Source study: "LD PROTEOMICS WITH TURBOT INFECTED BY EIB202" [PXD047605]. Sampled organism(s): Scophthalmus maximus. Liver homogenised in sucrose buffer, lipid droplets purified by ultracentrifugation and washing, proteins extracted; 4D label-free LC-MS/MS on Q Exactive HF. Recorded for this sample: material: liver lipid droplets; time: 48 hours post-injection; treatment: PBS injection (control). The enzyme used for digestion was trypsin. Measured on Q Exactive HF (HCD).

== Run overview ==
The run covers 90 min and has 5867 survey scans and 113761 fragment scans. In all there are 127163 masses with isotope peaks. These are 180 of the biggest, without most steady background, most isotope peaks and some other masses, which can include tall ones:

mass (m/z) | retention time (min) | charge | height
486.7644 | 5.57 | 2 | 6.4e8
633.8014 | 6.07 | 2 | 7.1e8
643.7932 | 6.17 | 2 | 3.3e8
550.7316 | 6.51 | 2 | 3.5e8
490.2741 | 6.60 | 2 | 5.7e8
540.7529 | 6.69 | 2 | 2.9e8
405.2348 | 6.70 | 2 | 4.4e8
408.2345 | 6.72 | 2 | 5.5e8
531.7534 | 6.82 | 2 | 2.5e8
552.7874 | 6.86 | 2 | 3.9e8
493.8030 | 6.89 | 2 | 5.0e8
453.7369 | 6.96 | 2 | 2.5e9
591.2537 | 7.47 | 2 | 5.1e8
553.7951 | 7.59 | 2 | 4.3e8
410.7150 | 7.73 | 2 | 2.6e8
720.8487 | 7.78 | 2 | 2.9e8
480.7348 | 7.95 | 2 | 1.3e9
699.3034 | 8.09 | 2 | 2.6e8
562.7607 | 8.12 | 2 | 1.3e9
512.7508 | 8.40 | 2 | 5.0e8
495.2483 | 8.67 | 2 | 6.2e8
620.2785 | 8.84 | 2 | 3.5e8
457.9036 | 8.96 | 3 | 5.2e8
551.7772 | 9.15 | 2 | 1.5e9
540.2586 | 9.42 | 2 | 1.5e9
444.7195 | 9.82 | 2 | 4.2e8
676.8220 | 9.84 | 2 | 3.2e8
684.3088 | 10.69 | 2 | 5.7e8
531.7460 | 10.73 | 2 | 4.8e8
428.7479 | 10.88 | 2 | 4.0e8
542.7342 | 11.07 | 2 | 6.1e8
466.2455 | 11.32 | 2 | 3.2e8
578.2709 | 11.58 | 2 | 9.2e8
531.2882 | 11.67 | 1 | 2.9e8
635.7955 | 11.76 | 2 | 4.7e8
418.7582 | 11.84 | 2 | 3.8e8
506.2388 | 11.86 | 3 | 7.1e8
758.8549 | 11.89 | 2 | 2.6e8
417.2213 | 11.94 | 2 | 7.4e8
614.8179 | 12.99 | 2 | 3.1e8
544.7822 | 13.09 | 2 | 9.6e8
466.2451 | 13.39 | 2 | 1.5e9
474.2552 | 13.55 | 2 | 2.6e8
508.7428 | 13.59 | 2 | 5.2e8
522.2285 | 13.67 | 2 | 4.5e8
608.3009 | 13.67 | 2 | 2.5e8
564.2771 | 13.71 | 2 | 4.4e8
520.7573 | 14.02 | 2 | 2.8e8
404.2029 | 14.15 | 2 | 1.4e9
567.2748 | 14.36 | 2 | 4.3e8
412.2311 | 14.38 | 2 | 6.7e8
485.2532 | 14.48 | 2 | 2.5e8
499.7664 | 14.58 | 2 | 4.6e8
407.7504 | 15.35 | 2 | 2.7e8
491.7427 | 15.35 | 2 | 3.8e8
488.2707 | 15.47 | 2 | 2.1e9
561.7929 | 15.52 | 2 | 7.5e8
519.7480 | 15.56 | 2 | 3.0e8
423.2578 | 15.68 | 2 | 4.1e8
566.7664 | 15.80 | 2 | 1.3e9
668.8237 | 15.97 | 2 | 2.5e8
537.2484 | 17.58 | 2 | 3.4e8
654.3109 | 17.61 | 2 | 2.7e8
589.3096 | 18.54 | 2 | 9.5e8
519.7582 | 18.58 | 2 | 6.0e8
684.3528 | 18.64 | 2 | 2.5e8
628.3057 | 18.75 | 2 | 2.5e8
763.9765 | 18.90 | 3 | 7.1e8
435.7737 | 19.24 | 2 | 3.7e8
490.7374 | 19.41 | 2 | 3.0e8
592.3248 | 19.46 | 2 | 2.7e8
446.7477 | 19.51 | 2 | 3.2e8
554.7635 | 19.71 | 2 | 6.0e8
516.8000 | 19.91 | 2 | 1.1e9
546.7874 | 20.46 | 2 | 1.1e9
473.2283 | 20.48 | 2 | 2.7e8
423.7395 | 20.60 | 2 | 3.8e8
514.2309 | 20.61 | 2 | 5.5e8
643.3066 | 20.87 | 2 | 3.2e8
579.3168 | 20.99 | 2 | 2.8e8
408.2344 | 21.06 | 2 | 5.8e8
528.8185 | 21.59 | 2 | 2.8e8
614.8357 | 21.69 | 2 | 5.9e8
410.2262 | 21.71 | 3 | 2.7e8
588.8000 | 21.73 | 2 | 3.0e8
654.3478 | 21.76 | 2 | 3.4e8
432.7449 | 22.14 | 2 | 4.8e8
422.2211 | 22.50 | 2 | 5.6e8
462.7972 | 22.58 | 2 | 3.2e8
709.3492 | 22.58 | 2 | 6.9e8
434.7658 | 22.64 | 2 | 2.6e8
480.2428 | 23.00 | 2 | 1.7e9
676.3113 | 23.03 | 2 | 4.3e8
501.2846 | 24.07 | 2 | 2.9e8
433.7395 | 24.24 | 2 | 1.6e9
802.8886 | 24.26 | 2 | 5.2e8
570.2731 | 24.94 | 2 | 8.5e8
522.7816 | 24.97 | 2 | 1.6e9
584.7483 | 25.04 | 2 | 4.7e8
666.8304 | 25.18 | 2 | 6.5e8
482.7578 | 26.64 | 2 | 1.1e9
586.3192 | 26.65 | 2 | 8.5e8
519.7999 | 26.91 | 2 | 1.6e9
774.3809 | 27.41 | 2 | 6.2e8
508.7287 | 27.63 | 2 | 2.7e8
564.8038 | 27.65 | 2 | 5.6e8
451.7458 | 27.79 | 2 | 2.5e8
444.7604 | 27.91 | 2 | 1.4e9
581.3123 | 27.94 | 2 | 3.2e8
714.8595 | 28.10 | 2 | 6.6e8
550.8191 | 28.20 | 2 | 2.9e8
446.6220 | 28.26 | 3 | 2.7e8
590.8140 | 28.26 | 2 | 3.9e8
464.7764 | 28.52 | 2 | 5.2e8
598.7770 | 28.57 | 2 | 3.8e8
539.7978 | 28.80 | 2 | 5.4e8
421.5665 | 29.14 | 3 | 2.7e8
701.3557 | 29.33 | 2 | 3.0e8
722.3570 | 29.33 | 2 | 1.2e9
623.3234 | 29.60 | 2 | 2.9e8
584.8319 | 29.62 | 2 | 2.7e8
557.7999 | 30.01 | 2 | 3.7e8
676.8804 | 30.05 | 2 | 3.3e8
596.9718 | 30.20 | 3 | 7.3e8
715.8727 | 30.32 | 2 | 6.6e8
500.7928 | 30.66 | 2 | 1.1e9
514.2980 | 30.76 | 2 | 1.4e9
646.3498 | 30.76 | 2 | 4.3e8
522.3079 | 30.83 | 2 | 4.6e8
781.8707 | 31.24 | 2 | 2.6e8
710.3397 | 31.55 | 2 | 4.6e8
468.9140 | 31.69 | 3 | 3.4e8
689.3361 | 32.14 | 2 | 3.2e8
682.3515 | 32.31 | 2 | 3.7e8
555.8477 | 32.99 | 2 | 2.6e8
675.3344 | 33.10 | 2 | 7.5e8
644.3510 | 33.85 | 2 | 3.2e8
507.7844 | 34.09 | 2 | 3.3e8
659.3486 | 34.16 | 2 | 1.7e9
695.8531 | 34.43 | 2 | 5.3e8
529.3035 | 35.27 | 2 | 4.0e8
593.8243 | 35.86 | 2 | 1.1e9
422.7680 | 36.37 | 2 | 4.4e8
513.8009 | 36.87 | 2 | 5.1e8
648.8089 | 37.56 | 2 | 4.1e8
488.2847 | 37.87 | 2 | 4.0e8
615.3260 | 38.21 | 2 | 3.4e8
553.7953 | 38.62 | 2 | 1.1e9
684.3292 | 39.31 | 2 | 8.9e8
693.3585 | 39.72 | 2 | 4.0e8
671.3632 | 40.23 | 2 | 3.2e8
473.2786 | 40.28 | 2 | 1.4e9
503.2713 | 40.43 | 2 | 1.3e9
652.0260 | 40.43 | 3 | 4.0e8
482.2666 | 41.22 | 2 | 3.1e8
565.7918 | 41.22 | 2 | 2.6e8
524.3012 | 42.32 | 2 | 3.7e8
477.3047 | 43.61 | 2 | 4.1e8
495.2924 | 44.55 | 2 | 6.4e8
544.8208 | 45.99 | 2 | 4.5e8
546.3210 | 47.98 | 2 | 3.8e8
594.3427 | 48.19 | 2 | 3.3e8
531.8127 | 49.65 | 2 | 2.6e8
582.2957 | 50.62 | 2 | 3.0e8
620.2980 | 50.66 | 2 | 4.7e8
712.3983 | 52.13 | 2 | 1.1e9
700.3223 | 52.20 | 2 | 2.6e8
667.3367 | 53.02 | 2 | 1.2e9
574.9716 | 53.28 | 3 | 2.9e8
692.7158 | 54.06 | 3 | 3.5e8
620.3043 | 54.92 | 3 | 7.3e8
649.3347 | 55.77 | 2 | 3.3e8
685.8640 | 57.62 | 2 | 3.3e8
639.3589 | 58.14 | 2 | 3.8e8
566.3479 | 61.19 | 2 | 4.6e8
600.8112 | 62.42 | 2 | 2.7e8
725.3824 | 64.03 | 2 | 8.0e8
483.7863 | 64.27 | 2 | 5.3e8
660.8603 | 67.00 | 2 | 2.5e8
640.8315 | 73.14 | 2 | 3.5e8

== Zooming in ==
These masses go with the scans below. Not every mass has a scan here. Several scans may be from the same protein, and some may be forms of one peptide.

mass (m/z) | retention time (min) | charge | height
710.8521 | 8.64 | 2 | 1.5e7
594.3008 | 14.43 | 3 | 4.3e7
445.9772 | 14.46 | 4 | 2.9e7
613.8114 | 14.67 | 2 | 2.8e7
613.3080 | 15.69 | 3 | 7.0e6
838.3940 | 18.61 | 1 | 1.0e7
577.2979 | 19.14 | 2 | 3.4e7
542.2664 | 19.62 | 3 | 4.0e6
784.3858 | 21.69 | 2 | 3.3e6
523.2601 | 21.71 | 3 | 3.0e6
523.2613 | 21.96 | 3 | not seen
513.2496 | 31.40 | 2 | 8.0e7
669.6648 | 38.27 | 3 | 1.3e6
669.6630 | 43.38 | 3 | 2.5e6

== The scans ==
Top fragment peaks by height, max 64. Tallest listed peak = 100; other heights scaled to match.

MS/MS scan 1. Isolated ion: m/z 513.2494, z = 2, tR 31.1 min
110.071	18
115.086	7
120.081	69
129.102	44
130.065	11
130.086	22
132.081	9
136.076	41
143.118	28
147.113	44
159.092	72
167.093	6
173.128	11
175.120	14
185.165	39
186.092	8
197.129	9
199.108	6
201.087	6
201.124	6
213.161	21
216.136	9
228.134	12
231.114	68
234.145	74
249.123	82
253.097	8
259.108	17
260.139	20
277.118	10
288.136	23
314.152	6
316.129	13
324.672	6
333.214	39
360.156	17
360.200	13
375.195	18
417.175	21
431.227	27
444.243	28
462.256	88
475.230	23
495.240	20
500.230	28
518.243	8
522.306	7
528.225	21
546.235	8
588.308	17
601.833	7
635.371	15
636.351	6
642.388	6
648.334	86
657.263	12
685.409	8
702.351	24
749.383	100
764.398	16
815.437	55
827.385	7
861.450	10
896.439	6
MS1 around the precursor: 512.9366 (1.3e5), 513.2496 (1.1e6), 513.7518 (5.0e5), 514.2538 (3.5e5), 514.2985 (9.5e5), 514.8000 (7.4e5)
Peak assignments: 147.113: y1 +K | 234.145: y2 +S | 333.214: y3 +V | 462.256: y4 +E | 648.334: y5 +W | 324.672: y5²⁺ | 749.383: y6 +T | 375.195: y6²⁺ | 277.118: b2 +EF | 129.102: y1-H2O | 130.086: y1-NH3 | 216.136: y2-H2O | 444.243: y4-H2O | 259.108: b2-H2O | 360.156: b3-H2O | 546.235: b4-H2O | 249.123: a2 | 260.139: internal-TW-CO | 288.136: internal-TW | 316.129: internal-WE | 417.175: internal-TWE | 120.081: imm. F | 159.092: imm. W
First choice: EFTWEVSK
Confidence: 0.99
Source protein: S-adenosylmethionine synthase (mat1a, A0A2U9CGH2)

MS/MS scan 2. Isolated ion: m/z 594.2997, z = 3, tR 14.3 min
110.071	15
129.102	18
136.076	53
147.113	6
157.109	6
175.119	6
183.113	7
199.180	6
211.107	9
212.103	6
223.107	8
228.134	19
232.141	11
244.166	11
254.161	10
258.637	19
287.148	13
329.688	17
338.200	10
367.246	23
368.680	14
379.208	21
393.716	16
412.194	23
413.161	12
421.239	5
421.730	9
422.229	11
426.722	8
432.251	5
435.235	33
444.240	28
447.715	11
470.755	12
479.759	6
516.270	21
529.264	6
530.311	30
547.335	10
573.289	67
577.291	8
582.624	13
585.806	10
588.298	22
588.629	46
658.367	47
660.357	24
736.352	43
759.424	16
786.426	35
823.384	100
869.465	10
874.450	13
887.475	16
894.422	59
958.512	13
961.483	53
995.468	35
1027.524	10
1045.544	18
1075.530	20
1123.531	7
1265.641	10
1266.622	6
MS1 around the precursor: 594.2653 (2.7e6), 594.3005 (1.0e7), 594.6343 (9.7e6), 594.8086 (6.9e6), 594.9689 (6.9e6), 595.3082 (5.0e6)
Peak assignments: 175.119: y1 +R | 232.141: y2 +G | 379.208: y3 +F | 516.270: y4 +H | 258.637: y4²⁺ | 573.289: y5 +G | 287.148: y5²⁺ | 736.352: y6 +Y | 368.680: y6²⁺ | 823.384: y7 +S | 412.194: y7²⁺ | 894.422: y8 +A | 447.715: y8²⁺ | 995.468: y9 +T | 1123.531: y10 +Q | 254.161: b2 +RP | 367.246: b3 +I | 530.311: b4 +Y | 658.367: b5 +Q | 329.688: b5²⁺ | 786.426: b6 +Q | 393.716: b6²⁺ | 887.475: b7 +T | 444.240: b7²⁺ | 958.512: b8 +A | 479.759: b8²⁺ | 1045.544: b9 +S | 157.109: y1-H2O | 869.465: b7-H2O | 435.235: b7-H2O²⁺ | 470.755: b8-H2O²⁺ | 1027.524: b9-H2O | 588.298: prec-H2O³⁺ | 588.629: prec-NH3³⁺ | 110.071: imm. H | 136.076: imm. Y
First choice: RPIYQQTASYGHFGR
Confidence: 0.99
Source protein: S-adenosylmethionine synthase (mat1a, A0A2U9CGH2)
Likely co-fragmented peptide: LNSDVEVSTPK (2+, m/z 594.81): 147.113: y1 | 228.134: b2 | 244.166: y2 | 529.264: b5 | 660.357: y6 | 759.424: y7 | 874.450: y8 | 961.483: y9 | 1075.530: y10

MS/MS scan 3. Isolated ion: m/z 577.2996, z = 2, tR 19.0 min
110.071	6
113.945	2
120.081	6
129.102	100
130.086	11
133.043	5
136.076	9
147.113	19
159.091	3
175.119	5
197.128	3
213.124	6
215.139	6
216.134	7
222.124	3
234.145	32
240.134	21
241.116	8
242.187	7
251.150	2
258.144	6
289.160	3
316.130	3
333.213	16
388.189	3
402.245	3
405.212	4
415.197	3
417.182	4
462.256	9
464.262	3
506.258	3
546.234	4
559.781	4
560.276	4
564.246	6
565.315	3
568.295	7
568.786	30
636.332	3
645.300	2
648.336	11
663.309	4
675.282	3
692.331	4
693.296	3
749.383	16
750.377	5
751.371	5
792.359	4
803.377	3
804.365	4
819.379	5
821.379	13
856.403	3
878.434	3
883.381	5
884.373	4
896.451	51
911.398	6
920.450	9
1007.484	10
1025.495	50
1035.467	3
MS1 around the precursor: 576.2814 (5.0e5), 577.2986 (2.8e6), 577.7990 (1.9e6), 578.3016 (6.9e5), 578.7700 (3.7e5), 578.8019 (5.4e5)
Compared with scan 1, the neutral mass is about 128.10 Da heavier. The peaks in common include that scan's y1, y2, y3, y4, y5 and y6. Moved by the same mass: scan 1's b2 to 405.212 (b3 here).
Peak assignments: 147.113: y1 +K | 234.145: y2 +S | 333.213: y3 +V | 462.256: y4 +E | 648.336: y5 +W | 749.383: y6 +T | 896.451: y7 +F | 1025.495: y8 +E | 258.144: b2 +KE | 405.212: b3 +F | 506.258: b4 +T | 821.379: b6 +WE | 920.450: b7 +V | 1007.484: b8 +S | 129.102: y1-H2O | 130.086: y1-NH3 | 216.134: y2-H2O | 878.434: y7-H2O | 240.134: b2-H2O | 241.116: b2-NH3 | 388.189: b3-NH3 | 803.377: b6-H2O | 568.295: prec-H2O²⁺ | 568.786: prec-NH3²⁺ | 316.130: internal-WE | 415.197: internal-WEV | 564.246: internal-EFTW | 120.081: imm. F | 159.091: imm. W
First choice: KEFTWEVSK
Confidence: 0.99
Source protein: S-adenosylmethionine synthase (mat1a, A0A2U9CGH2)

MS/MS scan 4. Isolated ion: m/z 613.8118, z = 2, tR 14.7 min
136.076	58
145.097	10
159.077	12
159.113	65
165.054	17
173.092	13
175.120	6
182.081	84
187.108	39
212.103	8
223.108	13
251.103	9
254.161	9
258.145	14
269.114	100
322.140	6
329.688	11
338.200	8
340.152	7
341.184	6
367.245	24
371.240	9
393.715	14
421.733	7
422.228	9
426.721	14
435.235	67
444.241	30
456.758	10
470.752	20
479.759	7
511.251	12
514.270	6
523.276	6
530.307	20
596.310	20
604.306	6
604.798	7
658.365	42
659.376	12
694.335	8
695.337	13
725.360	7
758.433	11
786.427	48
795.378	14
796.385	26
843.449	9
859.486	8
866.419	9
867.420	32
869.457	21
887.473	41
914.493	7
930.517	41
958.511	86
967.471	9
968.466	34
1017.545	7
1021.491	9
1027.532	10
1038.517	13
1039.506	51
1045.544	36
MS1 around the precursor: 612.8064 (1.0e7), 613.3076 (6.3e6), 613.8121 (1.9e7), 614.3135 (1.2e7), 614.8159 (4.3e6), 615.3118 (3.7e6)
Against scan 2, the neutral mass is about 554.27 Da lighter. Shared peaks include that scan's b5²⁺, b6, b6²⁺, b7, b7²⁺, b8, b8²⁺ and b9. Shifted by that mass: that scan's y6 to 182.081 (y1 here), y7 to 269.114 (y2 here), y8 to 340.152 (y3 here).
Peak assignments: 182.081: y1 +Y | 269.114: y2 +S | 340.152: y3 +A | 254.161: b2 +RP | 367.245: b3 +I | 530.307: b4 +Y | 658.365: b5 +Q | 329.688: b5²⁺ | 786.427: b6 +Q | 393.715: b6²⁺ | 887.473: b7 +T | 444.241: b7²⁺ | 958.511: b8 +A | 479.759: b8²⁺ | 1045.544: b9 +S | 523.276: b9²⁺ | 251.103: y2-H2O | 322.140: y3-H2O | 869.457: b7-H2O | 435.235: b7-H2O²⁺ | 470.752: b8-H2O²⁺ | 1027.532: b9-H2O | 514.270: b9-H2O²⁺ | 758.433: a6 | 930.517: a8 | 1017.545: a9 | 145.097: internal-TA-CO | 159.077: internal-AS | 173.092: internal-TA | 136.076: imm. Y
First choice: RPIYQQTASY
Confidence: 0.99
Source protein: S-adenosylmethionine synthase (mat1a, A0A2U9CGH2)

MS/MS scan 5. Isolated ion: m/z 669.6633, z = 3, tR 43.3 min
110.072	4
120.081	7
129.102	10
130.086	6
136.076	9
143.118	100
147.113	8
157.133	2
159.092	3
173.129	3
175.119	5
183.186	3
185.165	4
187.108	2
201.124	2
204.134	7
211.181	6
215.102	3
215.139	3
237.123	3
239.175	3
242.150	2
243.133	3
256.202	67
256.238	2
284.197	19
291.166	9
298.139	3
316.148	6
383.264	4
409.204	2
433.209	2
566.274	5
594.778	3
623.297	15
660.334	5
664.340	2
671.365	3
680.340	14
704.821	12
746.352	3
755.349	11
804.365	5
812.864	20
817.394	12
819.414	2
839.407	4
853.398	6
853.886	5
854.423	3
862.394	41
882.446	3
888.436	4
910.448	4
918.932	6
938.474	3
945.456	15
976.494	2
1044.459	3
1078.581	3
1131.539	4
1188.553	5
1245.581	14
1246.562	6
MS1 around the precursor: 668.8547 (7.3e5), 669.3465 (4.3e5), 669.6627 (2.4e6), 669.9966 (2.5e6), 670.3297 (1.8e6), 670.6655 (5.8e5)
Peak assignments: 147.113: y1 +K | 204.134: y2 +G | 291.166: y3 +S | 680.340: y8 | 817.394: y9 +H | 409.204: y9²⁺ | 888.436: y10 +A | 945.456: y11 +G | 1131.539: y12 +W | 566.274: y12²⁺ | 1188.553: y13 +G | 594.778: y13²⁺ | 1245.581: y14 +G | 623.297: y14²⁺ | 704.821: y15²⁺ +Y | 755.349: y16²⁺ +T | 812.864: y17²⁺ +D | 862.394: y18²⁺ +V | 918.932: y19²⁺ +I | 284.197: b2 +(+57.02)-II | 383.264: b3 +V | 819.414: b7 | 129.102: y1-H2O | 130.086: y1-NH3 | 187.108: y2-NH3 | 746.352: y16-H2O²⁺ | 853.398: y18-H2O²⁺ | 853.886: y18-NH3²⁺ | 143.118: a1 | 256.202: a2 | 215.102: internal-VD | 298.139: internal-VDT-H2O | 316.148: internal-VDT | 110.072: imm. H | 120.081: imm. F | 136.076: imm. Y | 159.092: imm. W
First choice: (+57.02)-IIVDTYGGWGAHGGGAFSGK
Confidence: 0.80
Runners-up: something else, probability 0.20
Source protein: S-adenosylmethionine synthase (mat1a, A0A2U9CGH2), if the peptide is right

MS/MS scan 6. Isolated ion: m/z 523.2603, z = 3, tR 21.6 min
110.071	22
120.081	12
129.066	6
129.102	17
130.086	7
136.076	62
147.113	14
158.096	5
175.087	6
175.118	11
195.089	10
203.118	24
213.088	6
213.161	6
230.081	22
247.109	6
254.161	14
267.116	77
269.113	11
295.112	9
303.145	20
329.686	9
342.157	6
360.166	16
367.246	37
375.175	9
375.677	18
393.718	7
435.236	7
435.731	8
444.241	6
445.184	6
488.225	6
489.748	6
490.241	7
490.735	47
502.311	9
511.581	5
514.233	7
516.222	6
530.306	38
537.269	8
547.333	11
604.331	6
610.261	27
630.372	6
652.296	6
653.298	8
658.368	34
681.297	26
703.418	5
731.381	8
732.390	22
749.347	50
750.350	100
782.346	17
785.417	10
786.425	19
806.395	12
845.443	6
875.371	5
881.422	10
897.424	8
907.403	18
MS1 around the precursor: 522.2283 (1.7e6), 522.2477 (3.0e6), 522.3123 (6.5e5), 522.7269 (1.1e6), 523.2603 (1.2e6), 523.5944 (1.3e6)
Relative to scan 2, this peptide measures about 213.12 Da lighter. Shared peaks include that scan's b2, b3, b4, b5, b5²⁺, b6, b6²⁺ and b7²⁺. Shifted by that mass: that scan's y4 to 303.145 (y2 here), y5 to 360.166 (y3 here), y7 to 610.261 (y5 here), y8 to 681.297 (y6 here), y9 to 782.346 (y7 here).
Peak assignments: 303.145: y2 +HF | 360.166: y3 +G | 610.261: y5 +SY | 681.297: y6 +A | 782.346: y7 +T | 254.161: b2 +RP | 367.246: b3 +I | 530.306: b4 +Y | 658.368: b5 +Q | 329.686: b5²⁺ | 786.425: b6 +Q | 393.718: b6²⁺ | 444.241: b7²⁺ +T | 342.157: y3-H2O | 175.118: b3-H2O²⁺ | 435.236: b7-H2O²⁺ | 435.731: b7-NH3²⁺ | 502.311: a4 | 630.372: a5 | 445.184: internal-SYGH | 110.071: imm. H | 120.081: imm. F | 136.076: imm. Y
First choice: RPIYQQTASYGHF
Confidence: 0.99
Source protein: S-adenosylmethionine synthase (mat1a, A0A2U9CGH2)

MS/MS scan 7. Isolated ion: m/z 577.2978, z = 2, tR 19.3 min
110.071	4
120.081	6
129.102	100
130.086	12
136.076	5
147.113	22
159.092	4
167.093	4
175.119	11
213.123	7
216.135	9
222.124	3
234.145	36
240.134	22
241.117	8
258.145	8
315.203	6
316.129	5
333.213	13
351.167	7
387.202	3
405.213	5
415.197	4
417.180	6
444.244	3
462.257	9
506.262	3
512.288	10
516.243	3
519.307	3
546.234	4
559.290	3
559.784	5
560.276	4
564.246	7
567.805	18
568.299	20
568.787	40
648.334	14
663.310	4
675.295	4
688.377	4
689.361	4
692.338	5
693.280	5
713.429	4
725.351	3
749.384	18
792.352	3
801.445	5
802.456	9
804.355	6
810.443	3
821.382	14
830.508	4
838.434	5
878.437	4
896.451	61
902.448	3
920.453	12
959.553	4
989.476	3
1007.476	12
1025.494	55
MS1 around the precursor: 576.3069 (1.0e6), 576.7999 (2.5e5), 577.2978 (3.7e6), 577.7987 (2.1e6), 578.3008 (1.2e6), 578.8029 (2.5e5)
The same precursor as scan 3 and at about the same time. Recurring here: scan 3's y1, y2, y3, y4, y5, y6, y7 and y8.
Peak assignments: 147.113: y1 +K | 234.145: y2 +S | 333.213: y3 +V | 462.257: y4 +E | 648.334: y5 +W | 749.384: y6 +T | 896.451: y7 +F | 1025.494: y8 +E | 258.145: b2 +KE | 405.213: b3 +F | 506.262: b4 +T | 692.338: b5 +W | 821.382: b6 +E | 920.453: b7 +V | 1007.476: b8 +S | 129.102: y1-H2O | 130.086: y1-NH3 | 216.135: y2-H2O | 315.203: y3-H2O | 444.244: y4-H2O | 878.437: y7-H2O | 240.134: b2-H2O | 241.117: b2-NH3 | 387.202: b3-H2O | 804.355: b6-NH3 | 902.448: b7-H2O | 989.476: b8-H2O | 568.787: prec-NH3²⁺ | 316.129: internal-WE | 415.197: internal-WEV | 417.180: internal-TWE | 516.243: internal-TWEV | 564.246: internal-EFTW | 120.081: imm. F | 159.092: imm. W
First choice: KEFTWEVSK
Confidence: 0.99
Source protein: S-adenosylmethionine synthase (mat1a, A0A2U9CGH2)

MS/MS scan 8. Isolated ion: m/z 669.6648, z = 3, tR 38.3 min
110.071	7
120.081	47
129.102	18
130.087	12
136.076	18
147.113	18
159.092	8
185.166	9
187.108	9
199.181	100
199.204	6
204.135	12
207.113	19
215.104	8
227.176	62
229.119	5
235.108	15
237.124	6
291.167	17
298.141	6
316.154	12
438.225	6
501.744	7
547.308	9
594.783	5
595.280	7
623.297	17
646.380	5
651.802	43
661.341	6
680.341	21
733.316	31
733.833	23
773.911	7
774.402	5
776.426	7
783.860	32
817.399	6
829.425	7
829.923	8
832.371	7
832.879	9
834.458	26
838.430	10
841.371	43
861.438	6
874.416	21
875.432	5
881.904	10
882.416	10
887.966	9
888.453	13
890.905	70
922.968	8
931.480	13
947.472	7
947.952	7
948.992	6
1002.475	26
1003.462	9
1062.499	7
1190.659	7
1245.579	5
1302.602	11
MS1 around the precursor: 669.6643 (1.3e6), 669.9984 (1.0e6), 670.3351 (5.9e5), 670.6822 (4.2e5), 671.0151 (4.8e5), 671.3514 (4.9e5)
Peak assignments: 147.113: y1 +K | 204.135: y2 +G | 291.167: y3 +S | 680.341: y8 | 874.416: y9 +H(+57.02) | 1002.475: y11 +GA | 501.744: y11²⁺ | 594.783: y12²⁺ +W | 1245.579: y13 +G | 623.297: y13²⁺ | 1302.602: y14 +G | 651.802: y14²⁺ | 783.860: y16²⁺ +TY | 841.371: y17²⁺ +D | 890.905: y18²⁺ +V | 227.176: b2 +II | 129.102: y1-H2O | 130.087: y1-NH3 | 187.108: y2-NH3 | 832.371: y17-H2O²⁺ | 881.904: y18-H2O²⁺ | 199.181: a2 | 207.113: internal-FS-CO | 215.104: internal-VD | 235.108: internal-FS | 110.071: imm. H | 120.081: imm. F | 136.076: imm. Y | 159.092: imm. W | 595.280: y12²⁺ isotope | 832.879: y17-H2O²⁺ isotope
First choice: IIVDTYGGWGAH(+57.02)GGGAFSGK
Confidence: 0.70
Runners-up: something else, probability 0.30
Source protein: S-adenosylmethionine synthase (mat1a, A0A2U9CGH2), if the peptide is right

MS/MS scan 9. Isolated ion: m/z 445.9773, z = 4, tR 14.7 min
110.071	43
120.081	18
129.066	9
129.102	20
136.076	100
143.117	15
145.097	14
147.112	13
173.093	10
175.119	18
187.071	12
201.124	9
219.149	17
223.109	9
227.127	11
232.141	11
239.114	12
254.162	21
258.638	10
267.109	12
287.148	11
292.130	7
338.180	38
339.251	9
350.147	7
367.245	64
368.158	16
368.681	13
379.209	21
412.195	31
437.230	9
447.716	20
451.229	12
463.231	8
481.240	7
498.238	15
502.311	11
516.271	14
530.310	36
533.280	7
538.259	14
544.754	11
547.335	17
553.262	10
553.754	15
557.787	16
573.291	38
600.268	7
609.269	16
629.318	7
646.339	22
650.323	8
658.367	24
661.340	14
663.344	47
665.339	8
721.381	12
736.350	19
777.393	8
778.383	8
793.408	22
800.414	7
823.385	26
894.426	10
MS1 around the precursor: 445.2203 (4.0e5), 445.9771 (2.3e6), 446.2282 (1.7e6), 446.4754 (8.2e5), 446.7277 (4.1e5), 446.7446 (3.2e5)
Same neutral mass as scan 2, at another charge and at about the same time. The peaks in common include that scan's y5, y5²⁺, y6, y6²⁺, y7, y7²⁺, y8 and y8²⁺.
Peak assignments: 175.119: y1 +R | 232.141: y2 +G | 379.209: y3 +F | 516.271: y4 +H | 258.638: y4²⁺ | 573.291: y5 +G | 287.148: y5²⁺ | 736.350: y6 +Y | 368.681: y6²⁺ | 823.385: y7 +S | 412.195: y7²⁺ | 894.426: y8 +A | 447.716: y8²⁺ | 498.238: y9²⁺ +T | 254.162: b2 +RP | 367.245: b3 +I | 530.310: b4 +Y | 658.367: b5 +Q | 553.262: y10-H2O²⁺ | 553.754: y10-NH3²⁺ | 339.251: a3 | 502.311: a4 | 145.097: internal-TA-CO | 173.093: internal-TA | 292.130: internal-YQ | 110.071: imm. H | 120.081: imm. F | 136.076: imm. Y
First choice: RPIYQQTASYGHFGR
Confidence: 0.99
Source protein: S-adenosylmethionine synthase (mat1a, A0A2U9CGH2)

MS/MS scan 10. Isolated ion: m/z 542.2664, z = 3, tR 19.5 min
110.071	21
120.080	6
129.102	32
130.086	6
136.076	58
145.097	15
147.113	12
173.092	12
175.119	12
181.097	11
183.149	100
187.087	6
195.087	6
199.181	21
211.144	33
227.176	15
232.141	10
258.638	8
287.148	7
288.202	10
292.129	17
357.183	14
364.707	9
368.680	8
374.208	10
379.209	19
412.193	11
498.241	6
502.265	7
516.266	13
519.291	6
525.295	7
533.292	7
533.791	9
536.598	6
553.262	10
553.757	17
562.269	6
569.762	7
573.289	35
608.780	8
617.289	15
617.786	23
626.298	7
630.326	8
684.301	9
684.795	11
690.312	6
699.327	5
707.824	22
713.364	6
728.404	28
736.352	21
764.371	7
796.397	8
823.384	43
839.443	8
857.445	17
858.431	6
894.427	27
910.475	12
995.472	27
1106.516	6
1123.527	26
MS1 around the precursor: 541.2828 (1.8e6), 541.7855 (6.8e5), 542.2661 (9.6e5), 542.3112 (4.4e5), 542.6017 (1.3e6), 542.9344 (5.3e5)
Against scan 2, this peptide measures about 156.10 Da lighter. Recurring here: that scan's y5²⁺, y6, y6²⁺, y7, y7²⁺, y8, y9 and y10. Shifted by that mass: scan 2's b3 to 211.144 (b2 here), b4 to 374.208 (b3 here), b5 to 502.265 (b4 here), b6 to 630.326 (b5 here).
Peak assignments: 175.119: y1 +R | 232.141: y2 +G | 379.209: y3 +F | 516.266: y4 +H | 258.638: y4²⁺ | 573.289: y5 +G | 287.148: y5²⁺ | 736.352: y6 +Y | 368.680: y6²⁺ | 823.384: y7 +S | 412.193: y7²⁺ | 894.427: y8 +A | 995.472: y9 +T | 498.241: y9²⁺ | 1123.527: y10 +Q | 562.269: y10²⁺ | 626.298: y11²⁺ +Q | 707.824: y12²⁺ +Y | 764.371: y13²⁺ +I | 211.144: b2 +PI | 374.208: b3 +Y | 502.265: b4 +Q | 630.326: b5 +Q | 553.262: y10-H2O²⁺ | 553.757: y10-NH3²⁺ | 617.289: y11-H2O²⁺ | 617.786: y11-NH3²⁺ | 713.364: b6-H2O | 183.149: a2 | 536.598: prec-NH3³⁺ | 145.097: internal-TA-CO | 173.092: internal-TA | 195.087: internal-GH | 292.129: internal-YQ | 110.071: imm. H | 120.080: imm. F | 136.076: imm. Y
First choice: PIYQQTASYGHFGR
Confidence: 0.99
Source protein: S-adenosylmethionine synthase (mat1a, A0A2U9CGH2)

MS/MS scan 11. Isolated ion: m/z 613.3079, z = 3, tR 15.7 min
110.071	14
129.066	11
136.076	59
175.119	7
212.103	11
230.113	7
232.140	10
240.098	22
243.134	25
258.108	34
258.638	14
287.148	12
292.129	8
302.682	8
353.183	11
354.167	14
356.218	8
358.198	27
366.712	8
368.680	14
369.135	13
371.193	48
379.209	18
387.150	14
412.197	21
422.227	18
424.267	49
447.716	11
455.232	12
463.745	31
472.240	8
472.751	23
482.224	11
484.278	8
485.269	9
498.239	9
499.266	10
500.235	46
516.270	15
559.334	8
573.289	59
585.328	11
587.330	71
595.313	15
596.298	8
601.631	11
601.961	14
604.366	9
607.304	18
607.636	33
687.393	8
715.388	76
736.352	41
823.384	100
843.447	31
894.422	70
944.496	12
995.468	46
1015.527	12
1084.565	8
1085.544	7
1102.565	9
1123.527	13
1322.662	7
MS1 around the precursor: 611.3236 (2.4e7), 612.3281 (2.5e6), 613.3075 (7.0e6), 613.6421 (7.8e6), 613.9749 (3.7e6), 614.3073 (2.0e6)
Against scan 9, this peptide measures about 57.02 Da heavier. Recurring here: that scan's y5²⁺, y6, y6²⁺, y7, y7²⁺, y8, y8²⁺ and y9²⁺. Shifted by that mass: scan 9's b3 to 424.267, b4 to 587.330, b5 to 715.388.
Peak assignments: 175.119: y1 +R | 232.140: y2 +G | 379.209: y3 +F | 516.270: y4 +H | 258.638: y4²⁺ | 573.289: y5 +G | 287.148: y5²⁺ | 736.352: y6 +Y | 368.680: y6²⁺ | 823.384: y7 +S | 412.197: y7²⁺ | 894.422: y8 +A | 447.716: y8²⁺ | 995.468: y9 +T | 498.239: y9²⁺ | 1123.527: y10 +Q | 424.267: b3 +(+57.02)-RPI | 587.330: b4 +Y | 715.388: b5 +Q | 358.198: b5²⁺ | 843.447: b6 +Q | 422.227: b6²⁺ | 944.496: b7 +T | 472.751: b7²⁺ | 1015.527: b8 +A | 1102.565: b9 +S | 463.745: b7-H2O²⁺ | 499.266: b8-H2O²⁺ | 1085.544: b9-NH3 | 559.334: a4 | 687.393: a5 | 607.304: prec-H2O³⁺ | 607.636: prec-NH3³⁺ | 212.103: internal-QT-H2O | 230.113: internal-QT | 292.129: internal-YQ | 110.071: imm. H | 136.076: imm. Y
First choice: (+57.02)-RPIYQQTASYGHFGR
Confidence: 0.70
Runners-up: something else, probability 0.30
Source protein: S-adenosylmethionine synthase (mat1a, A0A2U9CGH2), if the peptide is right

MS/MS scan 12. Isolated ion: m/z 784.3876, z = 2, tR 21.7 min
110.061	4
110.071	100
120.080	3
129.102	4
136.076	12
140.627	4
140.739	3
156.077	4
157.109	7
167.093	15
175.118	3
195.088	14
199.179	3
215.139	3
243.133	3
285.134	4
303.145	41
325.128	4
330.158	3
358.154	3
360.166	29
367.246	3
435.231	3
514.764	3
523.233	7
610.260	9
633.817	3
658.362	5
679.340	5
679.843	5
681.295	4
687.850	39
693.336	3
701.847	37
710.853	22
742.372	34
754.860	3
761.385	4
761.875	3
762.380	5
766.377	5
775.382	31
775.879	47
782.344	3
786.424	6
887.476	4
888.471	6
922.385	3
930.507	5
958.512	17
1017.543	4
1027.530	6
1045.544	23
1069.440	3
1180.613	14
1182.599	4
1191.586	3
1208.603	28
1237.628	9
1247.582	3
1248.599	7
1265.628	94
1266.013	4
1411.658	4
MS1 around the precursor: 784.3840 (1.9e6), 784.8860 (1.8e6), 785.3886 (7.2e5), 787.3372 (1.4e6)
The same neutral mass as scan 6, at another charge and at about the same time. The peaks in common include scan 6's b3, b5, b6, y2, y3, y5, y6 and y7.
Peak assignments: 303.145: y2 +HF | 360.166: y3 +G | 523.233: y4 +Y | 610.260: y5 +S | 681.295: y6 +A | 782.344: y7 +T | 1411.658: y12 | 367.246: b3 +RPI | 658.362: b5 +YQ | 786.424: b6 +Q | 887.476: b7 +T | 958.512: b8 +A | 1045.544: b9 +S | 1208.603: b10 +Y | 1265.628: b11 +G | 701.847: b12²⁺ +H | 285.134: y2-H2O | 435.231: b7-H2O²⁺ | 1027.530: b9-H2O | 514.764: b9-NH3²⁺ | 1191.586: b10-NH3 | 1248.599: b11-NH3 | 693.336: b12-NH3²⁺ | 1017.543: a9 | 1180.613: a10 | 1237.628: a11 | 775.382: prec-H2O²⁺ | 775.879: prec-NH3²⁺ | 167.093: internal-GH-CO | 195.088: internal-GH | 358.154: internal-YGH | 110.071: imm. H | 120.080: imm. F | 136.076: imm. Y
First choice: RPIYQQTASYGHF
Confidence: 0.99
Source protein: S-adenosylmethionine synthase (mat1a, A0A2U9CGH2)

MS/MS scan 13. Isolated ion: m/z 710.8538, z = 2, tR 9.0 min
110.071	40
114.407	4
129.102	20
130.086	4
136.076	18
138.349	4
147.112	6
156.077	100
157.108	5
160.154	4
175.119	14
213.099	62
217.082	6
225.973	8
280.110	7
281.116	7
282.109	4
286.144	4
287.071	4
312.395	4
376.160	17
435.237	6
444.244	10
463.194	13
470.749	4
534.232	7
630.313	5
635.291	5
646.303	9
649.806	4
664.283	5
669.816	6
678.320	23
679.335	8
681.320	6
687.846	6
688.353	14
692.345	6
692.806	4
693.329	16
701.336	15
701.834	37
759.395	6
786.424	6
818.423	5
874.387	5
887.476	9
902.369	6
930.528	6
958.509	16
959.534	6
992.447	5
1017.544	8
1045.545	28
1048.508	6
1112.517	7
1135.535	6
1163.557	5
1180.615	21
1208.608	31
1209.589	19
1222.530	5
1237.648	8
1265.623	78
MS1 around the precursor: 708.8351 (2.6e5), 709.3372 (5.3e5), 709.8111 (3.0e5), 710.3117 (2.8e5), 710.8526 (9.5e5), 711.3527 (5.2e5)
Compared with scan 6, this peptide measures about 147.07 Da lighter. The peaks in common include scan 6's b6 and b7²⁺. Moved by the same mass: that scan's y2 to 156.077 (y1 here), y3 to 213.099 (y2 here), y5 to 463.194 (y4 here), y6 to 534.232 (y5 here).
Peak assignments: 156.077: y1 +H | 213.099: y2 +G | 376.160: y3 +Y | 463.194: y4 +S | 534.232: y5 +A | 786.424: b6 | 887.476: b7 +T | 444.244: b7²⁺ | 958.509: b8 +A | 1045.545: b9 +S | 1208.608: b10 +Y | 1265.623: b11 +G | 435.237: b7-H2O²⁺ | 470.749: b8-H2O²⁺ | 1017.544: a9 | 1180.615: a10 | 110.071: imm. H | 136.076: imm. Y
First choice: RPIYQQTASYGH
Confidence: 0.99
Source protein: S-adenosylmethionine synthase (mat1a, A0A2U9CGH2)

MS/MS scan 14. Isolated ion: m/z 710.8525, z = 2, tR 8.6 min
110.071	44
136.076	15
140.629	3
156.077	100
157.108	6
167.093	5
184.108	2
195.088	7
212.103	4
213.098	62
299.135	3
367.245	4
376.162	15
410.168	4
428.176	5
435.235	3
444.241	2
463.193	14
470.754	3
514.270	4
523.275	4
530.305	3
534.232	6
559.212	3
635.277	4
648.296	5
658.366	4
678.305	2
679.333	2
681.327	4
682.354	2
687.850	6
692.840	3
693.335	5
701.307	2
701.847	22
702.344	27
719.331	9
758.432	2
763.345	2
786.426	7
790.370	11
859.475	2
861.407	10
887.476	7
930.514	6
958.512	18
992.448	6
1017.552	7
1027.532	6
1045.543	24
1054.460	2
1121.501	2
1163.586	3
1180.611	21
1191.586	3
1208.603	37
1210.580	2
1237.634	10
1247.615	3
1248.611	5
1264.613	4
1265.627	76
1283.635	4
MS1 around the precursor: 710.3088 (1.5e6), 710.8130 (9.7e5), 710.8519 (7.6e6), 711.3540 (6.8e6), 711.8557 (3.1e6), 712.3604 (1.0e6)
The same precursor as scan 13 and at about the same time. Recurring here: that scan's b9, b10, b11, y1, y2, y3, y4 and y5.
Peak assignments: 156.077: y1 +H | 213.098: y2 +G | 376.162: y3 +Y | 463.193: y4 +S | 534.232: y5 +A | 635.277: y6 +T | 1054.460: y9 +YQQ | 367.245: b3 +RPI | 530.305: b4 +Y | 658.366: b5 +Q | 786.426: b6 +Q | 887.476: b7 +T | 444.241: b7²⁺ | 958.512: b8 +A | 1045.543: b9 +S | 523.275: b9²⁺ | 1208.603: b10 +Y | 1265.627: b11 +G | 195.088: y2-H2O | 435.235: b7-H2O²⁺ | 470.754: b8-H2O²⁺ | 1027.532: b9-H2O | 514.270: b9-H2O²⁺ | 1191.586: b10-NH3 | 1247.615: b11-H2O | 1248.611: b11-NH3 | 758.432: a6 | 859.475: a7 | 930.514: a8 | 1017.552: a9 | 1180.611: a10 | 1237.634: a11 | 701.847: prec-H2O²⁺ | 702.344: prec-NH3²⁺ | 110.071: imm. H | 136.076: imm. Y
First choice: RPIYQQTASYGH
Confidence: 0.99
Source protein: S-adenosylmethionine synthase (mat1a, A0A2U9CGH2)

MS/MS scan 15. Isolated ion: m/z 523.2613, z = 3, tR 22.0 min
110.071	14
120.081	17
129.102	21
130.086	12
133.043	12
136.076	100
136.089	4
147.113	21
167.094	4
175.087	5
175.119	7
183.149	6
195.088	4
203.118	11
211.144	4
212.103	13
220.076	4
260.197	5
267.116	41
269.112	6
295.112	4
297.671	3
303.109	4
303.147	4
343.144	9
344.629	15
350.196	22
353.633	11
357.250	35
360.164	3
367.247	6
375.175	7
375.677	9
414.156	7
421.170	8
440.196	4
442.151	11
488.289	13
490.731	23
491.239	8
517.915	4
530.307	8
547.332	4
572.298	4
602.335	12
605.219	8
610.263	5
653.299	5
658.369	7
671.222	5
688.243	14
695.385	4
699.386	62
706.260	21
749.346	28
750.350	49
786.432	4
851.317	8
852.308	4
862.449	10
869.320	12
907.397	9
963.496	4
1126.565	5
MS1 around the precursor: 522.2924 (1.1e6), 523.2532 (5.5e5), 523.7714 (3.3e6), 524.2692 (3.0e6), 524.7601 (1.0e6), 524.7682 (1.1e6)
The same neutral mass as scan 12, in a different charge state and at about the same time. Shared peaks include scan 12's b3, b5, b6, y2, y3 and y5.
Peak assignments: 303.147: y2 +HF | 360.164: y3 +G | 610.263: y5 +SY | 367.247: b3 +RPI | 530.307: b4 +Y | 658.369: b5 +Q | 786.432: b6 +Q | 175.119: b3-H2O²⁺ | 110.071: imm. H | 120.081: imm. F | 136.076: imm. Y
First choice: RPIYQQTASYGHF
Confidence: 0.75
Runners-up: something else, probability 0.25
Source protein: S-adenosylmethionine synthase (mat1a, A0A2U9CGH2), if the peptide is right

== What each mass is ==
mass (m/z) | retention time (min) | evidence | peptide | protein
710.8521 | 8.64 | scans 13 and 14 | RPIYQQTASYGH | mat1a
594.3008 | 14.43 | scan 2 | RPIYQQTASYGHFGR | mat1a
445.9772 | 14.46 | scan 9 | RPIYQQTASYGHFGR | mat1a
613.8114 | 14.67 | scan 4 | RPIYQQTASY | mat1a
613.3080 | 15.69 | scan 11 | (+57.02)-RPIYQQTASYGHFGR (uncertain) | mat1a, if the peptide is right
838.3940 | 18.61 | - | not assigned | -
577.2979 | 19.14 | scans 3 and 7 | KEFTWEVSK | mat1a
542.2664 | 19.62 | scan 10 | PIYQQTASYGHFGR | mat1a
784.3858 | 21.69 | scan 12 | RPIYQQTASYGHF | mat1a
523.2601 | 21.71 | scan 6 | RPIYQQTASYGHF | mat1a
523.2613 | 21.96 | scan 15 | RPIYQQTASYGHF (uncertain) | mat1a, if the peptide is right
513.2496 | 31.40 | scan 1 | EFTWEVSK | mat1a
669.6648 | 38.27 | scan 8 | IIVDTYGGWGAH(+57.02)GGGAFSGK (uncertain) | mat1a, if the peptide is right
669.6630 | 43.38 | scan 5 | (+57.02)-IIVDTYGGWGAHGGGAFSGK (uncertain) | mat1a, if the peptide is right

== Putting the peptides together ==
- Scans 1, 2, 3, 4, 6, 7, 9, 10, 12, 13 and 14: 7 peptides of S-adenosylmethionine synthase (mat1a, A0A2U9CGH2). These scans cover residues 360-383 of its 387 residues. Scans 5, 8, 11 and 15 may belong here too.